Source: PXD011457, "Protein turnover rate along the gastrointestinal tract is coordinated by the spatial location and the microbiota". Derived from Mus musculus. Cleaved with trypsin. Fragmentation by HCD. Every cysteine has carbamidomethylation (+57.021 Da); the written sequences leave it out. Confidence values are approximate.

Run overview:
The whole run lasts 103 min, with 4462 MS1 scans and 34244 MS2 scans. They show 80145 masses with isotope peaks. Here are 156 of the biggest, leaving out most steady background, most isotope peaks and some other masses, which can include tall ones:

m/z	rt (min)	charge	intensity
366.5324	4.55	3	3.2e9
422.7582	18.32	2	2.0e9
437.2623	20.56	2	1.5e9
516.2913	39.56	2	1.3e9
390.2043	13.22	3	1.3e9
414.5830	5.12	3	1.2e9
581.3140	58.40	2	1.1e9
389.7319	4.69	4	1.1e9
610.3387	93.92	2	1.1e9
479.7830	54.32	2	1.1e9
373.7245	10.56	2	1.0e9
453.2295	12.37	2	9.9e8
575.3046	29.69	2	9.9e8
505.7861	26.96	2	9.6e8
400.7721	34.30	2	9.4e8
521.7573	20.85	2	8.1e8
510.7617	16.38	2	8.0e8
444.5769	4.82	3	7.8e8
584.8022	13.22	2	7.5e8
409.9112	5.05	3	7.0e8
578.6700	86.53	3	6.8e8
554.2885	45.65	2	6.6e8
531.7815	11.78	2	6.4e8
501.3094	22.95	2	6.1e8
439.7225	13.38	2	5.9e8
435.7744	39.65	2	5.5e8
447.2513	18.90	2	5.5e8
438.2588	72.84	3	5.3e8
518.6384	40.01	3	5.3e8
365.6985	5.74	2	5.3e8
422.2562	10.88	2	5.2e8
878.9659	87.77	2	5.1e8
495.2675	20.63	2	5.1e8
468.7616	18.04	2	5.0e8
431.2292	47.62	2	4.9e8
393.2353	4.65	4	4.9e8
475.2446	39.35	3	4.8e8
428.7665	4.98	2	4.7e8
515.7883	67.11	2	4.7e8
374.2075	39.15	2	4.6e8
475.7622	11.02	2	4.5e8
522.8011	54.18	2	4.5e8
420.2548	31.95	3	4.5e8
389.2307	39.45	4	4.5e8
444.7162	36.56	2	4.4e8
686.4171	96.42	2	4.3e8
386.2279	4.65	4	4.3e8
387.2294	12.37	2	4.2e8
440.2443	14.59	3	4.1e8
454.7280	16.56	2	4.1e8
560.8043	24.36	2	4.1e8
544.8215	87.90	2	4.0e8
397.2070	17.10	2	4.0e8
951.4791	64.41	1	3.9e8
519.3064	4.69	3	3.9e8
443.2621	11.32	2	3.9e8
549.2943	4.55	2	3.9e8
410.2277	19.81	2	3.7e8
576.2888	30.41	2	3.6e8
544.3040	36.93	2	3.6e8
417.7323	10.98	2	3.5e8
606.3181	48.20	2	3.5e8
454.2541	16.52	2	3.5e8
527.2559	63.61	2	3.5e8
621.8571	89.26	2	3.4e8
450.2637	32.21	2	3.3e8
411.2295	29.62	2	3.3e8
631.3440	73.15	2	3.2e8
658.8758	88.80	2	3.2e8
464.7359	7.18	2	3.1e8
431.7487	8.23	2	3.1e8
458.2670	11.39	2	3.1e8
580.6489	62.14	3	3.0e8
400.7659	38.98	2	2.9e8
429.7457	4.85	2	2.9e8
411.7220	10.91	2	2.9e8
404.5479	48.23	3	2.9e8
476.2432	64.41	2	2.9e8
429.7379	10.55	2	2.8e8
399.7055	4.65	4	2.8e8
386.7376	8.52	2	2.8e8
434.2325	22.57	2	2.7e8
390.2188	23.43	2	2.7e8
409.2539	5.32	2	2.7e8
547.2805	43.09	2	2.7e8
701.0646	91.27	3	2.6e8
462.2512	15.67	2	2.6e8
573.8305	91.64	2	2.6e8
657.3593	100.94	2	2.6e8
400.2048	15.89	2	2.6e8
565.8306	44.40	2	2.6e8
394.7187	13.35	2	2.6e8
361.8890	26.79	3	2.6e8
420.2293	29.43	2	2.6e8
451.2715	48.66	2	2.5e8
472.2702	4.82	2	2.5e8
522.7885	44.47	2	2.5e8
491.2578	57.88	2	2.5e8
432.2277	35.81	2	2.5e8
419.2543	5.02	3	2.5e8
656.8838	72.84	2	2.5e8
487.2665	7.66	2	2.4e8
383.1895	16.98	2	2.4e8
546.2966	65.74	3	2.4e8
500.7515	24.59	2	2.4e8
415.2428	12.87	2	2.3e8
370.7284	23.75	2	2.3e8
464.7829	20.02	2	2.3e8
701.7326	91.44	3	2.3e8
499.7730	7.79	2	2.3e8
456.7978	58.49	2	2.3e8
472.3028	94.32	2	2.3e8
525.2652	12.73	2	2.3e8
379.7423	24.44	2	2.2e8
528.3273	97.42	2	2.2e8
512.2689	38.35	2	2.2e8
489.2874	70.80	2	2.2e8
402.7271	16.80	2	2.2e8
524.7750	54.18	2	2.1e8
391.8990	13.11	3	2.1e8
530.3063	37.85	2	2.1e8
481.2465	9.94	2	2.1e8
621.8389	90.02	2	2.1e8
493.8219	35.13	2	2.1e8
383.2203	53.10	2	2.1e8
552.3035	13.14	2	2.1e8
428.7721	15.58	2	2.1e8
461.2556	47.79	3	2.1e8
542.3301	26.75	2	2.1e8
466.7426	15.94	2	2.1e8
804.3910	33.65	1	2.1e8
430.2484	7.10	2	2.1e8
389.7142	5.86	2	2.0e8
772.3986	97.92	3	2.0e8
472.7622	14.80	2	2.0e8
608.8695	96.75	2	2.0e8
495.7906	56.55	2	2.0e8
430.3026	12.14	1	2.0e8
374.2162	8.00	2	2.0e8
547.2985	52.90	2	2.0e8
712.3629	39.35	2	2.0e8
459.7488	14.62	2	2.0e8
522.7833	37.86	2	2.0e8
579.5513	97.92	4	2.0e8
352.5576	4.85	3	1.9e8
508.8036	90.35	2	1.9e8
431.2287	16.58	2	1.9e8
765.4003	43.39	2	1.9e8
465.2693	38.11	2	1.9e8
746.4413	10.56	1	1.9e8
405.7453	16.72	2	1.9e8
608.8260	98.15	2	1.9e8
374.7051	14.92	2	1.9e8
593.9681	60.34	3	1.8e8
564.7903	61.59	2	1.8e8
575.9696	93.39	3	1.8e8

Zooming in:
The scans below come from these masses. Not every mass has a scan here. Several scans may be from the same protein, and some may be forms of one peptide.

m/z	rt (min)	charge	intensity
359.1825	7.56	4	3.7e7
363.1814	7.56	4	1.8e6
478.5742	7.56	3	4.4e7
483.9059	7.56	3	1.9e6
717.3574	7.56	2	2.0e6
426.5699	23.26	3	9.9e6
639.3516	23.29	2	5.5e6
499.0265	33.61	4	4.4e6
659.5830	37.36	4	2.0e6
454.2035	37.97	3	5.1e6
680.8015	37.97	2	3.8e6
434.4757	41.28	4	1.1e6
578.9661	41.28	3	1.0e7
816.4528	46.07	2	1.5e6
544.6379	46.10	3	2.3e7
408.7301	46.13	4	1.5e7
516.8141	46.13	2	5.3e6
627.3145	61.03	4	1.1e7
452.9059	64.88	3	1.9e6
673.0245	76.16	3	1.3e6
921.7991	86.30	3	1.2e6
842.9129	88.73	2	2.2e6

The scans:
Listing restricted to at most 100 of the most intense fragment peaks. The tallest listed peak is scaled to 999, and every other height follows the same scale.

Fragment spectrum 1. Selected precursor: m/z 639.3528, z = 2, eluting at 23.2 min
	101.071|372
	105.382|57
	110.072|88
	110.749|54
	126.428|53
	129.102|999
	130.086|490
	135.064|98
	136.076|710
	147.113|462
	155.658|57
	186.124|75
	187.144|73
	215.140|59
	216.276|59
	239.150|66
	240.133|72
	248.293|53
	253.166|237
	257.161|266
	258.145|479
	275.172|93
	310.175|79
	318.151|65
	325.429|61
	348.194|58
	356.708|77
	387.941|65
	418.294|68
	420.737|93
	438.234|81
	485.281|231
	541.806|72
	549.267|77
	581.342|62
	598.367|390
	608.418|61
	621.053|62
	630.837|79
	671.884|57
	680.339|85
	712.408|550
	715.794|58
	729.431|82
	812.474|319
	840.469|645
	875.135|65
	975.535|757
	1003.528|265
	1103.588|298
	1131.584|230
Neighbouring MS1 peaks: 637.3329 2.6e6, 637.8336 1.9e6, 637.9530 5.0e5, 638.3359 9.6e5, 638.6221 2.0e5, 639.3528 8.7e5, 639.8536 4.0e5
Call: LRSQLNQYQK
Confidence: near certain
From: Protein POF1B (Pof1b, Q8K4L4)
Peak labels: 101.071 (Q immonium) | 129.102 (y1-18) | 130.086 (y1-17) | 136.076 (Y immonium) | 147.113 (y1) | 253.166 (b2-17) | 257.161 (y2-18) | 258.145 (y2-17) | 275.172 (y2) | 348.194 (b6-17^2+) | 356.708 (b6^2+) | 420.737 (b7^2+) | 438.234 (y3) | 485.281 (b4) | 549.267 (y4-17) | 581.342 (b5-17) | 598.367 (b5) | 630.837 (precursor-17^2+) | 680.339 (y5) | 712.408 (b6) | 812.474 (a7) | 840.469 (b7) | 975.535 (a8) | 1003.528 (b8) | 1103.588 (a9) | 1131.584 (b9)

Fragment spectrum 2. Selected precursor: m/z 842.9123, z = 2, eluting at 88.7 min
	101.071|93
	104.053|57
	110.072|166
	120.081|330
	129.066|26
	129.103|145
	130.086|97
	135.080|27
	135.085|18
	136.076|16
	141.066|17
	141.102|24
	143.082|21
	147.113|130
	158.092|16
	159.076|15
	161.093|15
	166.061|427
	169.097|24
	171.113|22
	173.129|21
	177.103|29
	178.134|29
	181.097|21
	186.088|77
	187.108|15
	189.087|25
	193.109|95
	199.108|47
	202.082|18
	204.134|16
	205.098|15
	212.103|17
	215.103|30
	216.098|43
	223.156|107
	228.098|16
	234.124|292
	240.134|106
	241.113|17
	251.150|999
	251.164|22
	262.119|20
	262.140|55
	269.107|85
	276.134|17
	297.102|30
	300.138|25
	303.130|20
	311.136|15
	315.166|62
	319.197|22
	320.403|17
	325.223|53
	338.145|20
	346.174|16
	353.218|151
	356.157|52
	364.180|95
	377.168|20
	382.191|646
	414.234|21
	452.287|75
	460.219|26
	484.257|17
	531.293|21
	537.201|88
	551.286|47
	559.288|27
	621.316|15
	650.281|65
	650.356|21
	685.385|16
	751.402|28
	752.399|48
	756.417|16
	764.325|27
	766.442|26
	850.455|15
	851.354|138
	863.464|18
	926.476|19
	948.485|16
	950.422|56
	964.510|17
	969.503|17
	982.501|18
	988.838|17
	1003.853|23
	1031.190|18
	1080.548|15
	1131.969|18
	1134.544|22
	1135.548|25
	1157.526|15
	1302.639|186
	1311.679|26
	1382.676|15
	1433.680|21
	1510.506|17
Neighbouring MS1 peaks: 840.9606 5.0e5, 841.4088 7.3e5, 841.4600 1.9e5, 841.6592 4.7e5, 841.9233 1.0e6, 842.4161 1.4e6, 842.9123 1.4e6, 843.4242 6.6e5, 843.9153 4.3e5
Call: IHMPAALVSNLCDDK isolated at M+1
Confidence: near certain
From: Choline dehydrogenase, mitochondrial (Chdh, Q8BJ64)
Peak labels: 104.053 (M immonium) | 110.072 (H immonium) | 129.103 (y1-18) | 130.086 (y1-17) | 141.102 (int(PA-28)) | 143.082 (int(AA)) | 147.113 (y1) | 169.097 (int(PA)) | 187.108 (int(VS)) | 202.082 (int(SN)) | 223.156 (a2) | 240.134 (int(PAA)) | 241.113 (int(HM-28)) | 251.150 (b2) | 262.140 (y2) | 269.107 (int(HM)) | 300.138 (int(MPA)) | 315.166 (int(SNL)) | 353.218 (int(PAAL)) | 364.180 (b3-18) | 377.168 (y3) | 382.191 (b3) | 414.234 (int(LVSN)) | 452.287 (int(PAALV)) | 537.201 (y4) | 621.316 (b6) | 650.281 (y5) | 764.325 (y6) | 851.354 (y7) | 950.422 (y8) | 1134.544 (y10) | 1135.548 (y10 iso1) | 1302.639 (y12) | 1433.680 (y13)

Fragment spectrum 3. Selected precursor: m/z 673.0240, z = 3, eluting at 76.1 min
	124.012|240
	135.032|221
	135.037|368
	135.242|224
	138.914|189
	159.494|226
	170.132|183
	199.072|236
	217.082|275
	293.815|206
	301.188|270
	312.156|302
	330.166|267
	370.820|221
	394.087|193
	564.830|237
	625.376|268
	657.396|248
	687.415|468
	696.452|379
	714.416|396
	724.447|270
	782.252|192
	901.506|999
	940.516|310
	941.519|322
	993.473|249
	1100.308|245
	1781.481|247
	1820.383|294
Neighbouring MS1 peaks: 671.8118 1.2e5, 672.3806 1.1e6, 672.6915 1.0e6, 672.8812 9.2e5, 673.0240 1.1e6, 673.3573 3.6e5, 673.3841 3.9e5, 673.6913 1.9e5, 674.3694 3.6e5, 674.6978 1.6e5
Call: NLRIQVSETCTGPTLQAK isolated at M+1
Confidence: very likely
From: Protein POF1B (Pof1b, Q8K4L4)
Peak labels: 625.376 (b5) | 657.396 (y6) | 696.452 (a6) | 714.416 (y7) | 724.447 (b6) | 940.516 (b8) | 941.519 (b8 iso1)

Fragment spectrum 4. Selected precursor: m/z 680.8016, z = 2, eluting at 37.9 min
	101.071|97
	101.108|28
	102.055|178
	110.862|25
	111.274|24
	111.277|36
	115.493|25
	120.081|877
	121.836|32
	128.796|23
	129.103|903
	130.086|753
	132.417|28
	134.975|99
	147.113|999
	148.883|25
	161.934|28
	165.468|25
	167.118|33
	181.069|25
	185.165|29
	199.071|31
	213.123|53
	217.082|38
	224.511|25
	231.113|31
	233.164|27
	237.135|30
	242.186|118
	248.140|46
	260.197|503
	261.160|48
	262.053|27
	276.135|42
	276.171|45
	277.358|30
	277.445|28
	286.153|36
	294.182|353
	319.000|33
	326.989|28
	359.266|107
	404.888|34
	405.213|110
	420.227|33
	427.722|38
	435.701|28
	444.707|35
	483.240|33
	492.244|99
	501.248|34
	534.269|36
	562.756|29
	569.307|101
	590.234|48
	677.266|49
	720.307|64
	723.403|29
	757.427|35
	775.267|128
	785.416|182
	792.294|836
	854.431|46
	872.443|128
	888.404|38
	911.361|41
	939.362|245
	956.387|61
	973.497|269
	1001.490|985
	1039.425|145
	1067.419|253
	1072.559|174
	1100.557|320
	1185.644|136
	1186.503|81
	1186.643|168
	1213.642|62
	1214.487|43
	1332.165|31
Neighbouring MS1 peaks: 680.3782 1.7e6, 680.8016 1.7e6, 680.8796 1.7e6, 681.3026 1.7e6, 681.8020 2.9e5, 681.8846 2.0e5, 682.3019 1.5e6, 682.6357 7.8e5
Call: REGSCSDFQFK
Confidence: near certain
From: Protein POF1B (Pof1b, Q8K4L4)
Peak labels: 101.071 (Q immonium) | 101.108 (K immonium) | 102.055 (E immonium) | 120.081 (F immonium) | 129.103 (y1-18) | 130.086 (y1-17) | 147.113 (y1) | 248.140 (int(FQ-28)) | 276.135 (int(FQ)) | 276.171 (y2-18) | 286.153 (b2) | 294.182 (y2) | 405.213 (y3-17) | 569.307 (y4) | 590.234 (b5) | 677.266 (b6) | 775.267 (b7-17) | 792.294 (b7) | 911.361 (a8) | 939.362 (b8) | 1039.425 (a9) | 1067.419 (b9) | 1214.487 (b10)

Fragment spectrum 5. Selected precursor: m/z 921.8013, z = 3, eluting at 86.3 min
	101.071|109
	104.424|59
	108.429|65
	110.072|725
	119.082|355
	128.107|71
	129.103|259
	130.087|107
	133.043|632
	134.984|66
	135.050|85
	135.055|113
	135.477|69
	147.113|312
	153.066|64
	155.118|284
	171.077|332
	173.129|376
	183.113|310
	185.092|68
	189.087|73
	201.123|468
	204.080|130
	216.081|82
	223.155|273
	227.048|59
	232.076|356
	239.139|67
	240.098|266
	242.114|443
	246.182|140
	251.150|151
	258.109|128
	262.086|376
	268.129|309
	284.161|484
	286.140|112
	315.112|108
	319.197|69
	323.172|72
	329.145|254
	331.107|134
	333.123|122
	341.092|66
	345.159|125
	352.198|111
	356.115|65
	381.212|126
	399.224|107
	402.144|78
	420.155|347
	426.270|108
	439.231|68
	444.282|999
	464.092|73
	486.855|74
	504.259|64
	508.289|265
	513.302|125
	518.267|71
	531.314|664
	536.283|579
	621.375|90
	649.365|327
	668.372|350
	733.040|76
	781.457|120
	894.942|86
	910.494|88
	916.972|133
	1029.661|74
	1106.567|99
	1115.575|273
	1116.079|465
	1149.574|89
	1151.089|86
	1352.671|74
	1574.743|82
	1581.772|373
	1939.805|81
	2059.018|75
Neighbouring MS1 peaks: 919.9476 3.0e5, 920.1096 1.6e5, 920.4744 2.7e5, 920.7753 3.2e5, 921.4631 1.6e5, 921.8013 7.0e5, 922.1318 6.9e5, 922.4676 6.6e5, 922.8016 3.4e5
Call: ISTCAPSTLHITQNAEQELHSPTVK isolated at M+1
Confidence: near certain
From: Protein POF1B (Pof1b, Q8K4L4)
Peak labels: 101.071 (Q immonium) | 110.072 (H immonium) | 129.103 (y1-18) | 130.087 (y1-17) | 133.043 (C(cam) immonium) | 147.113 (y1) | 173.129 (a2) | 183.113 (b2-18) | 201.123 (b2) | 246.182 (y2) | 268.129 (int(PST-18)) | 284.161 (b3-18) | 286.140 (int(PST)) | 315.112 (int(TCA-18)) | 329.145 (int(AEQ)) | 333.123 (int(TCA)) | 352.198 (int(TLH)) | 399.224 (int(PSTL)) | 420.155 (int(STCA)) | 426.270 (y4-18) | 439.231 (int(STLH)) | 444.282 (y4) | 513.302 (y5-18) | 531.314 (y5) | 536.283 (int(PSTLH)) | 649.365 (int(PSTLHI)) | 668.372 (y6) | 781.457 (y7) | 910.494 (y8) | 1106.567 (y20-18^2+) | 1115.575 (y20^2+) | 1116.079 (y20^2+ iso1) | 1151.089 (y21^2+) | 1352.671 (y12) | 1581.772 (y14)

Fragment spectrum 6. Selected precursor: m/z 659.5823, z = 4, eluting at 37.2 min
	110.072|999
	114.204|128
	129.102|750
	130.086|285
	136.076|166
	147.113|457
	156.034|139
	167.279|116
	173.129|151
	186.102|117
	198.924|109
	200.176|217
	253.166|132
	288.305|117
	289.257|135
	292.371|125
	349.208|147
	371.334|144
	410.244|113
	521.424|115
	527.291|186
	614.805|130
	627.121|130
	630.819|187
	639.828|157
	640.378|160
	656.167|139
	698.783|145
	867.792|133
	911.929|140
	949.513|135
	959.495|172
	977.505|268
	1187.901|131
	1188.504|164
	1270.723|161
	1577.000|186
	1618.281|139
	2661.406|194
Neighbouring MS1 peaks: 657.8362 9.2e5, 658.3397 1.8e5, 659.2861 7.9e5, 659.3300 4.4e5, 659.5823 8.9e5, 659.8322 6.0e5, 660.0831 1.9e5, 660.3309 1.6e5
Call: LRQEIYSSHNQPSCGGRTTITTK isolated at M+1
Confidence: very likely
From: Protein POF1B (Pof1b, Q8K4L4)
Peak labels: 110.072 (H immonium) | 129.102 (y1-18) | 130.086 (y1-17) | 136.076 (Y immonium) | 147.113 (y1) | 253.166 (b2-17) | 349.208 (y3) | 527.291 (b4) | 614.805 (b10^2+) | 630.819 (y12-18^2+) | 639.828 (y12^2+) | 640.378 (b5) | 949.513 (a8) | 959.495 (b8-18) | 977.505 (b8)

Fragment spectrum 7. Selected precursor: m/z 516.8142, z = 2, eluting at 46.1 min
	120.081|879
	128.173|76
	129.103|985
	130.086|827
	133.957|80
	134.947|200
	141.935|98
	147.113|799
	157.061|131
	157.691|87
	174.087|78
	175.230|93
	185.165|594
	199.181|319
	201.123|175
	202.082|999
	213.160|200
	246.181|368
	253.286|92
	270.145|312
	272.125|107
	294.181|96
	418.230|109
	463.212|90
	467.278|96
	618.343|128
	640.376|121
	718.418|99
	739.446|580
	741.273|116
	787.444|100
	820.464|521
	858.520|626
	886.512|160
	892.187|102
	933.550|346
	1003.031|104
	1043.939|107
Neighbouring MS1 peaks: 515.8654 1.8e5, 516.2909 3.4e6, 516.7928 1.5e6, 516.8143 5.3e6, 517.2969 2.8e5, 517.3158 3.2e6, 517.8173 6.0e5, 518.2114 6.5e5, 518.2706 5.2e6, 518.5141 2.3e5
Call: VLLREAGFK
Confidence: very likely
From: Tight junction protein 2 (Tjp2, Q9Z0U1)
Peak labels: 120.081 (F immonium) | 129.103 (y1-18) | 130.086 (y1-17) | 147.113 (y1) | 185.165 (a2) | 213.160 (b2) | 294.181 (y2) | 467.278 (y8^2+) | 739.446 (b7) | 820.464 (y7) | 858.520 (a8) | 886.512 (b8) | 933.550 (y8)

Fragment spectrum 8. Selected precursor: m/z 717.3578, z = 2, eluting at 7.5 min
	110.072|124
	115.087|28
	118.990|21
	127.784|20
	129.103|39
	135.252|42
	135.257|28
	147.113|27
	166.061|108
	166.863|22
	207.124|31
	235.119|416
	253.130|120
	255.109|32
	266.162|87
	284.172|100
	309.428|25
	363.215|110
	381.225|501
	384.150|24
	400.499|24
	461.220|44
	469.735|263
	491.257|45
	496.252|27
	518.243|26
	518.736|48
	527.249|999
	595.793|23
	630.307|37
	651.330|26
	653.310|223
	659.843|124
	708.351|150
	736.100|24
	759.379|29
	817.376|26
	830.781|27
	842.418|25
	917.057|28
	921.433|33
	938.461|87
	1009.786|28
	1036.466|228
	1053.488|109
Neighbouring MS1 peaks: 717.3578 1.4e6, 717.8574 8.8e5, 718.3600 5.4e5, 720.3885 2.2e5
Call: DREIMRHDPHK
Confidence: near certain
From: NADH dehydrogenase [ubiquinone] flavoprotein 1, mitochondrial (Ndufv1, Q91YT0)
Peak labels: 110.072 (H immonium) | 129.103 (y1-18) | 147.113 (y1) | 207.124 (int(PH-28)) | 235.119 (int(PH)) | 255.109 (b2-17) | 266.162 (y2-18) | 284.172 (y2) | 363.215 (y3-18) | 381.225 (y3) | 384.150 (b3-17) | 461.220 (b7-17^2+) | 469.735 (b7^2+) | 496.252 (y4) | 518.243 (b8-18^2+) | 518.736 (b8-17^2+) | 527.249 (b8^2+) | 651.330 (y10-17^2+) | 659.843 (y10^2+) | 708.351 (precursor-18^2+) | 921.433 (b7-17) | 938.461 (b7) | 1036.466 (b8-17) | 1053.488 (b8)

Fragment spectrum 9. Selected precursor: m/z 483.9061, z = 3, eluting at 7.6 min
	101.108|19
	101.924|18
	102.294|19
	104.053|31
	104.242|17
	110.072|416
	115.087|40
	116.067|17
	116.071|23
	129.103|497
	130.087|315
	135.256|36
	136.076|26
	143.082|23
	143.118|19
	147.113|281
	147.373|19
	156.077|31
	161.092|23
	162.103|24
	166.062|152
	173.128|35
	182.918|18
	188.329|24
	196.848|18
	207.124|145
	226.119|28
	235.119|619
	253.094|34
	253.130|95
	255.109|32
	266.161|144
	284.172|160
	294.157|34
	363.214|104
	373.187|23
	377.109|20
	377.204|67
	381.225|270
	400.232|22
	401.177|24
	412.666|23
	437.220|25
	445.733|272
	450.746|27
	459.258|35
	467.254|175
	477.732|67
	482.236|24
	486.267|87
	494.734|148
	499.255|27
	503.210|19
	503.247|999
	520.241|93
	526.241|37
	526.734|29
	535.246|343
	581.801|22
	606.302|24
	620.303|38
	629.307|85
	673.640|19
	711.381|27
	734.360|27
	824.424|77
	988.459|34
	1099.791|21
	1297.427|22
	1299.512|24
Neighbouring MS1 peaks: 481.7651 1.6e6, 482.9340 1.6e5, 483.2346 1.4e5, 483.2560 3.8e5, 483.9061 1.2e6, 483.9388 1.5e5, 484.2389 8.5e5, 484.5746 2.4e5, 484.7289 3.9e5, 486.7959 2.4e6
Against scan 8, this peptide measures about 16.00 Da heavier. Recurring here: that scan's y1, y2 and y3. Shifted by that mass, divided by the ion's charge: scan 8's b7^2+ to 477.732, b8^2+ to 535.246.
Call: DREIM(+15.99)RHDPHK
Confidence: near certain
From: NADH dehydrogenase [ubiquinone] flavoprotein 1, mitochondrial (Ndufv1, Q91YT0)
Peak labels: 101.108 (K immonium) | 104.053 (M immonium) | 110.072 (H immonium) | 129.103 (y1-18) | 130.087 (y1-17) | 147.113 (y1) | 255.109 (b2-17) | 266.161 (y2-18) | 284.172 (y2) | 363.214 (y3-18) | 373.187 (a3) | 381.225 (y3) | 401.177 (b3) | 477.732 (b7^2+) | 526.241 (b8-18^2+) | 526.734 (b8-17^2+) | 535.246 (b8^2+)

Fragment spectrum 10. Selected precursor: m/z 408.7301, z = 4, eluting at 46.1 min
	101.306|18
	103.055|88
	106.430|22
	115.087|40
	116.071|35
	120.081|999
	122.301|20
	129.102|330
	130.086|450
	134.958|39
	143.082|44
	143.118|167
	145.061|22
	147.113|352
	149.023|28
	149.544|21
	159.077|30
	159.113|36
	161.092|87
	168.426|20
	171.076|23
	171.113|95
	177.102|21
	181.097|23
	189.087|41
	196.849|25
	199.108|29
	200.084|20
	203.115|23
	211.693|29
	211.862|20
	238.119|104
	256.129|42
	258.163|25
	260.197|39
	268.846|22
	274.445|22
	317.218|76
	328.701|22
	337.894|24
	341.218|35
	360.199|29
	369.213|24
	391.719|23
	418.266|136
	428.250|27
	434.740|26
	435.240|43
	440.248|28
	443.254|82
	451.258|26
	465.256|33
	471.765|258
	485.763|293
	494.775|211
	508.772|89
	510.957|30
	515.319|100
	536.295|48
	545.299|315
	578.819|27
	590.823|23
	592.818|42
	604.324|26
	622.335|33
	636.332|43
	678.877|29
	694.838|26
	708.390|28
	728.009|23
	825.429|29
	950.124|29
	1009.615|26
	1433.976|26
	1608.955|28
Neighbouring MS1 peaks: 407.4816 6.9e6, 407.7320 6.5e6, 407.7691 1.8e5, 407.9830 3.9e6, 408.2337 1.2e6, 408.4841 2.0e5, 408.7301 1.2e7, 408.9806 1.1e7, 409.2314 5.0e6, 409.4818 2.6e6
Call: TSGLRGRGGAGFPTGLK
Confidence: near certain
From: NADH dehydrogenase [ubiquinone] flavoprotein 1, mitochondrial (Ndufv1, Q91YT0)
Peak labels: 120.081 (F immonium) | 129.102 (y1-18) | 130.086 (y1-17) | 143.118 (int(GL-28)) | 145.061 (int(SG)) | 147.113 (y1) | 159.077 (int(TG)) | 159.113 (y3^2+) | 161.092 (a2) | 171.076 (b2-18) | 171.113 (int(GL)) | 181.097 (int(PT-18)) | 189.087 (b2) | 199.108 (int(PT)) | 238.119 (int(PTG-18)) | 256.129 (int(PTG)) | 258.163 (y5^2+) | 260.197 (y2) | 317.218 (y3) | 369.213 (int(PTGL)) | 418.266 (y4) | 485.763 (b11^2+) | 510.957 (y16^3+) | 515.319 (y5) | 825.429 (b9-17)

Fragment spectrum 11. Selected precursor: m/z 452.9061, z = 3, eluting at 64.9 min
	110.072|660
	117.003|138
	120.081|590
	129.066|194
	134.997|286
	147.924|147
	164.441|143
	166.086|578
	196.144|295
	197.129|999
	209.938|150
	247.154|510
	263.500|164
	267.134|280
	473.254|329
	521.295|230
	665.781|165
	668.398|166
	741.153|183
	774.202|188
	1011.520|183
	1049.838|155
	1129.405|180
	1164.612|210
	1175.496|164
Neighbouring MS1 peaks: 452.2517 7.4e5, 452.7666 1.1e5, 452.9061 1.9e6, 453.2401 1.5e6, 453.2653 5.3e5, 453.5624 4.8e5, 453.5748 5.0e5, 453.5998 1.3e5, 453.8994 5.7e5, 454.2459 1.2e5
Call: QINDIRNHVTF
Confidence: toss-up
From: Nuclear pore complex protein Nup88 (Nup88, Q8CEC0), if the peptide is right
Peak labels: 110.072 (H immonium) | 120.081 (F immonium) | 166.086 (y1) | 267.134 (y2) | 521.295 (int(IRNH))

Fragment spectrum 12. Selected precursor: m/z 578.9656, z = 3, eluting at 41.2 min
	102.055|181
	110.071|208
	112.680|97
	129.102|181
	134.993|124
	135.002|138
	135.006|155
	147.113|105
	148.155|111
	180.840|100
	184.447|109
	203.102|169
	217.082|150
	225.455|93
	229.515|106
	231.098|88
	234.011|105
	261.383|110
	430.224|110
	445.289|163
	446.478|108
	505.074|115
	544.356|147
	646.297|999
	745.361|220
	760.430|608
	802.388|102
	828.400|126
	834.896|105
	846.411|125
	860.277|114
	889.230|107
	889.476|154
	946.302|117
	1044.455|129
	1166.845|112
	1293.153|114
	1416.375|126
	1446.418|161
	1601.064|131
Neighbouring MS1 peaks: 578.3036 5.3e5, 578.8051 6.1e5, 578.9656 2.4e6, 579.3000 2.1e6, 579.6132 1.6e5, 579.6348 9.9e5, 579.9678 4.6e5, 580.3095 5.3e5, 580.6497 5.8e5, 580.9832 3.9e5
Call: RLCTDVTESEVARAK
Confidence: near certain
From: Mitochondrial-processing peptidase subunit beta (Pmpcb, Q9CXT8)
Peak labels: 102.055 (E immonium) | 129.102 (y1-18) | 147.113 (y1) | 203.102 (int(TE-28)) | 217.082 (int(TD)) | 231.098 (int(TE)) | 430.224 (b3) | 445.289 (y4) | 544.356 (y5) | 646.297 (b5) | 745.361 (b6) | 760.430 (y7) | 828.400 (b7-18) | 846.411 (b7) | 889.476 (y8)

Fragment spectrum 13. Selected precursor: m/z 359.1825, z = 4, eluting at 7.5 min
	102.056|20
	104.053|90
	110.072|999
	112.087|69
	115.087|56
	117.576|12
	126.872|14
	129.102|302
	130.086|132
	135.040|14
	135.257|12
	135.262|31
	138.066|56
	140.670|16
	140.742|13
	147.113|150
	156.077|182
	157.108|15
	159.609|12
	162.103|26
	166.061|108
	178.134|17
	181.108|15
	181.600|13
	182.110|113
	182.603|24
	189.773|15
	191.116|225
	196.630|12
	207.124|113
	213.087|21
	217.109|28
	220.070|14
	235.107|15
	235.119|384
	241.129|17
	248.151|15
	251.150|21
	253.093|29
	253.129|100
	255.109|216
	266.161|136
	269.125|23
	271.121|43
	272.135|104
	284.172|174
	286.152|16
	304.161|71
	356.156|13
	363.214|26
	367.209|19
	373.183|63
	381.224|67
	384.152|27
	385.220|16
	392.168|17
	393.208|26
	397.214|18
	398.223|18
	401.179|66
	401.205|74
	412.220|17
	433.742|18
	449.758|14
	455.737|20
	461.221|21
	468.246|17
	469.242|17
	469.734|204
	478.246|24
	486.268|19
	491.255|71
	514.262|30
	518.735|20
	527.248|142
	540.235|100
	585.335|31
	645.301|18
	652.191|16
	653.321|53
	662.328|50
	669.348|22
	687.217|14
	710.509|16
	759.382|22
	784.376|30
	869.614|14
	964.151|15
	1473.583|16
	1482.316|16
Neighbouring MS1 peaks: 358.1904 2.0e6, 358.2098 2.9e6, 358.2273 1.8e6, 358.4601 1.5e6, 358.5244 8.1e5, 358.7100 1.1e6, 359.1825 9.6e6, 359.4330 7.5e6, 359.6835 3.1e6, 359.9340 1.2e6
The same neutral mass as scan 8, at another charge and at about the same time. The peaks in common include scan 8's b7^2+, b8^2+, y1, y2 and y3.
Call: DREIMRHDPHK
Confidence: near certain
From: NADH dehydrogenase [ubiquinone] flavoprotein 1, mitochondrial (Ndufv1, Q91YT0)
Peak labels: 102.056 (E immonium) | 104.053 (M immonium) | 110.072 (H immonium) | 112.087 (R-17 immonium) | 129.102 (y1-18) | 130.086 (y1-17) | 147.113 (y1) | 182.603 (y3-17^2+) | 191.116 (y3^2+) | 207.124 (int(PH-28)) | 213.087 (int(DP)) | 235.119 (int(PH)) | 253.093 (int(HD)) | 255.109 (b2-17) | 266.161 (y2-18) | 272.135 (b2) | 284.172 (y2) | 286.152 (int(RE)) | 363.214 (y3-18) | 373.183 (a3) | 381.224 (y3) | 384.152 (b3-17) | 401.179 (b3) | 401.205 (b6^2+) | 461.221 (b7-17^2+) | 469.734 (b7^2+) | 478.246 (y4-18) | 486.268 (a4) | 514.262 (b4) | 518.735 (b8-17^2+) | 527.248 (b8^2+) | 540.235 (int(MRHD)) | 645.301 (b5) | 784.376 (b6-17)

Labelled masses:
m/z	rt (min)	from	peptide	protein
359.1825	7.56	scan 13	DREIMRHDPHK	Ndufv1
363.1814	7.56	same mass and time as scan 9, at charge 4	DREIM(+15.99)RHDPHK	Ndufv1
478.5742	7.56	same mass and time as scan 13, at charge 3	DREIMRHDPHK	Ndufv1
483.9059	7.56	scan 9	DREIM(+15.99)RHDPHK	Ndufv1
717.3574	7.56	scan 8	DREIMRHDPHK	Ndufv1
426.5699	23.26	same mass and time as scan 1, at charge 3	LRSQLNQYQK	Pof1b
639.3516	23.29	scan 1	LRSQLNQYQK	Pof1b
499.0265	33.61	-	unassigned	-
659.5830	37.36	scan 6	LRQEIYSSHNQPSCGGRTTITTK isolated at M+1	Pof1b
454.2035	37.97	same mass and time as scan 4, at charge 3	REGSCSDFQFK	Pof1b
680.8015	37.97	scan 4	REGSCSDFQFK	Pof1b
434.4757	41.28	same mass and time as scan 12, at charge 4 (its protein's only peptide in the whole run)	RLCTDVTESEVARAK	Pmpcb (rests on one peptide)
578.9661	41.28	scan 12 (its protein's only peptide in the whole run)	RLCTDVTESEVARAK	Pmpcb (rests on one peptide)
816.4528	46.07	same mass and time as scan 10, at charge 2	TSGLRGRGGAGFPTGLK	Ndufv1
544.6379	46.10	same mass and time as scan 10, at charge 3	TSGLRGRGGAGFPTGLK	Ndufv1
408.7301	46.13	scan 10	TSGLRGRGGAGFPTGLK	Ndufv1
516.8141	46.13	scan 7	VLLREAGFK	Tjp2
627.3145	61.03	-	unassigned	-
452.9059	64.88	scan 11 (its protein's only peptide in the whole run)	QINDIRNHVTF (uncertain)	Nup88, if the peptide is right (rests on one peptide)
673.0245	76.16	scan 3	NLRIQVSETCTGPTLQAK isolated at M+1	Pof1b
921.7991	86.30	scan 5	ISTCAPSTLHITQNAEQELHSPTVK isolated at M+1	Pof1b
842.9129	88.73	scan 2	IHMPAALVSNLCDDK isolated at M+1	Chdh

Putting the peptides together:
- Scans 1, 3, 4, 5 and 6: 5 peptides of Protein POF1B (Pof1b, Q8K4L4). These scans cover residues 104-128, 433-450, 476-485, 490-500 and 525-547 of its 587 residues.
- Scans 8, 9, 10 and 13: 2 peptides of NADH dehydrogenase [ubiquinone] flavoprotein 1, mitochondrial (Ndufv1, Q91YT0). These scans cover residues 82-98 and 127-137 of its 464 residues.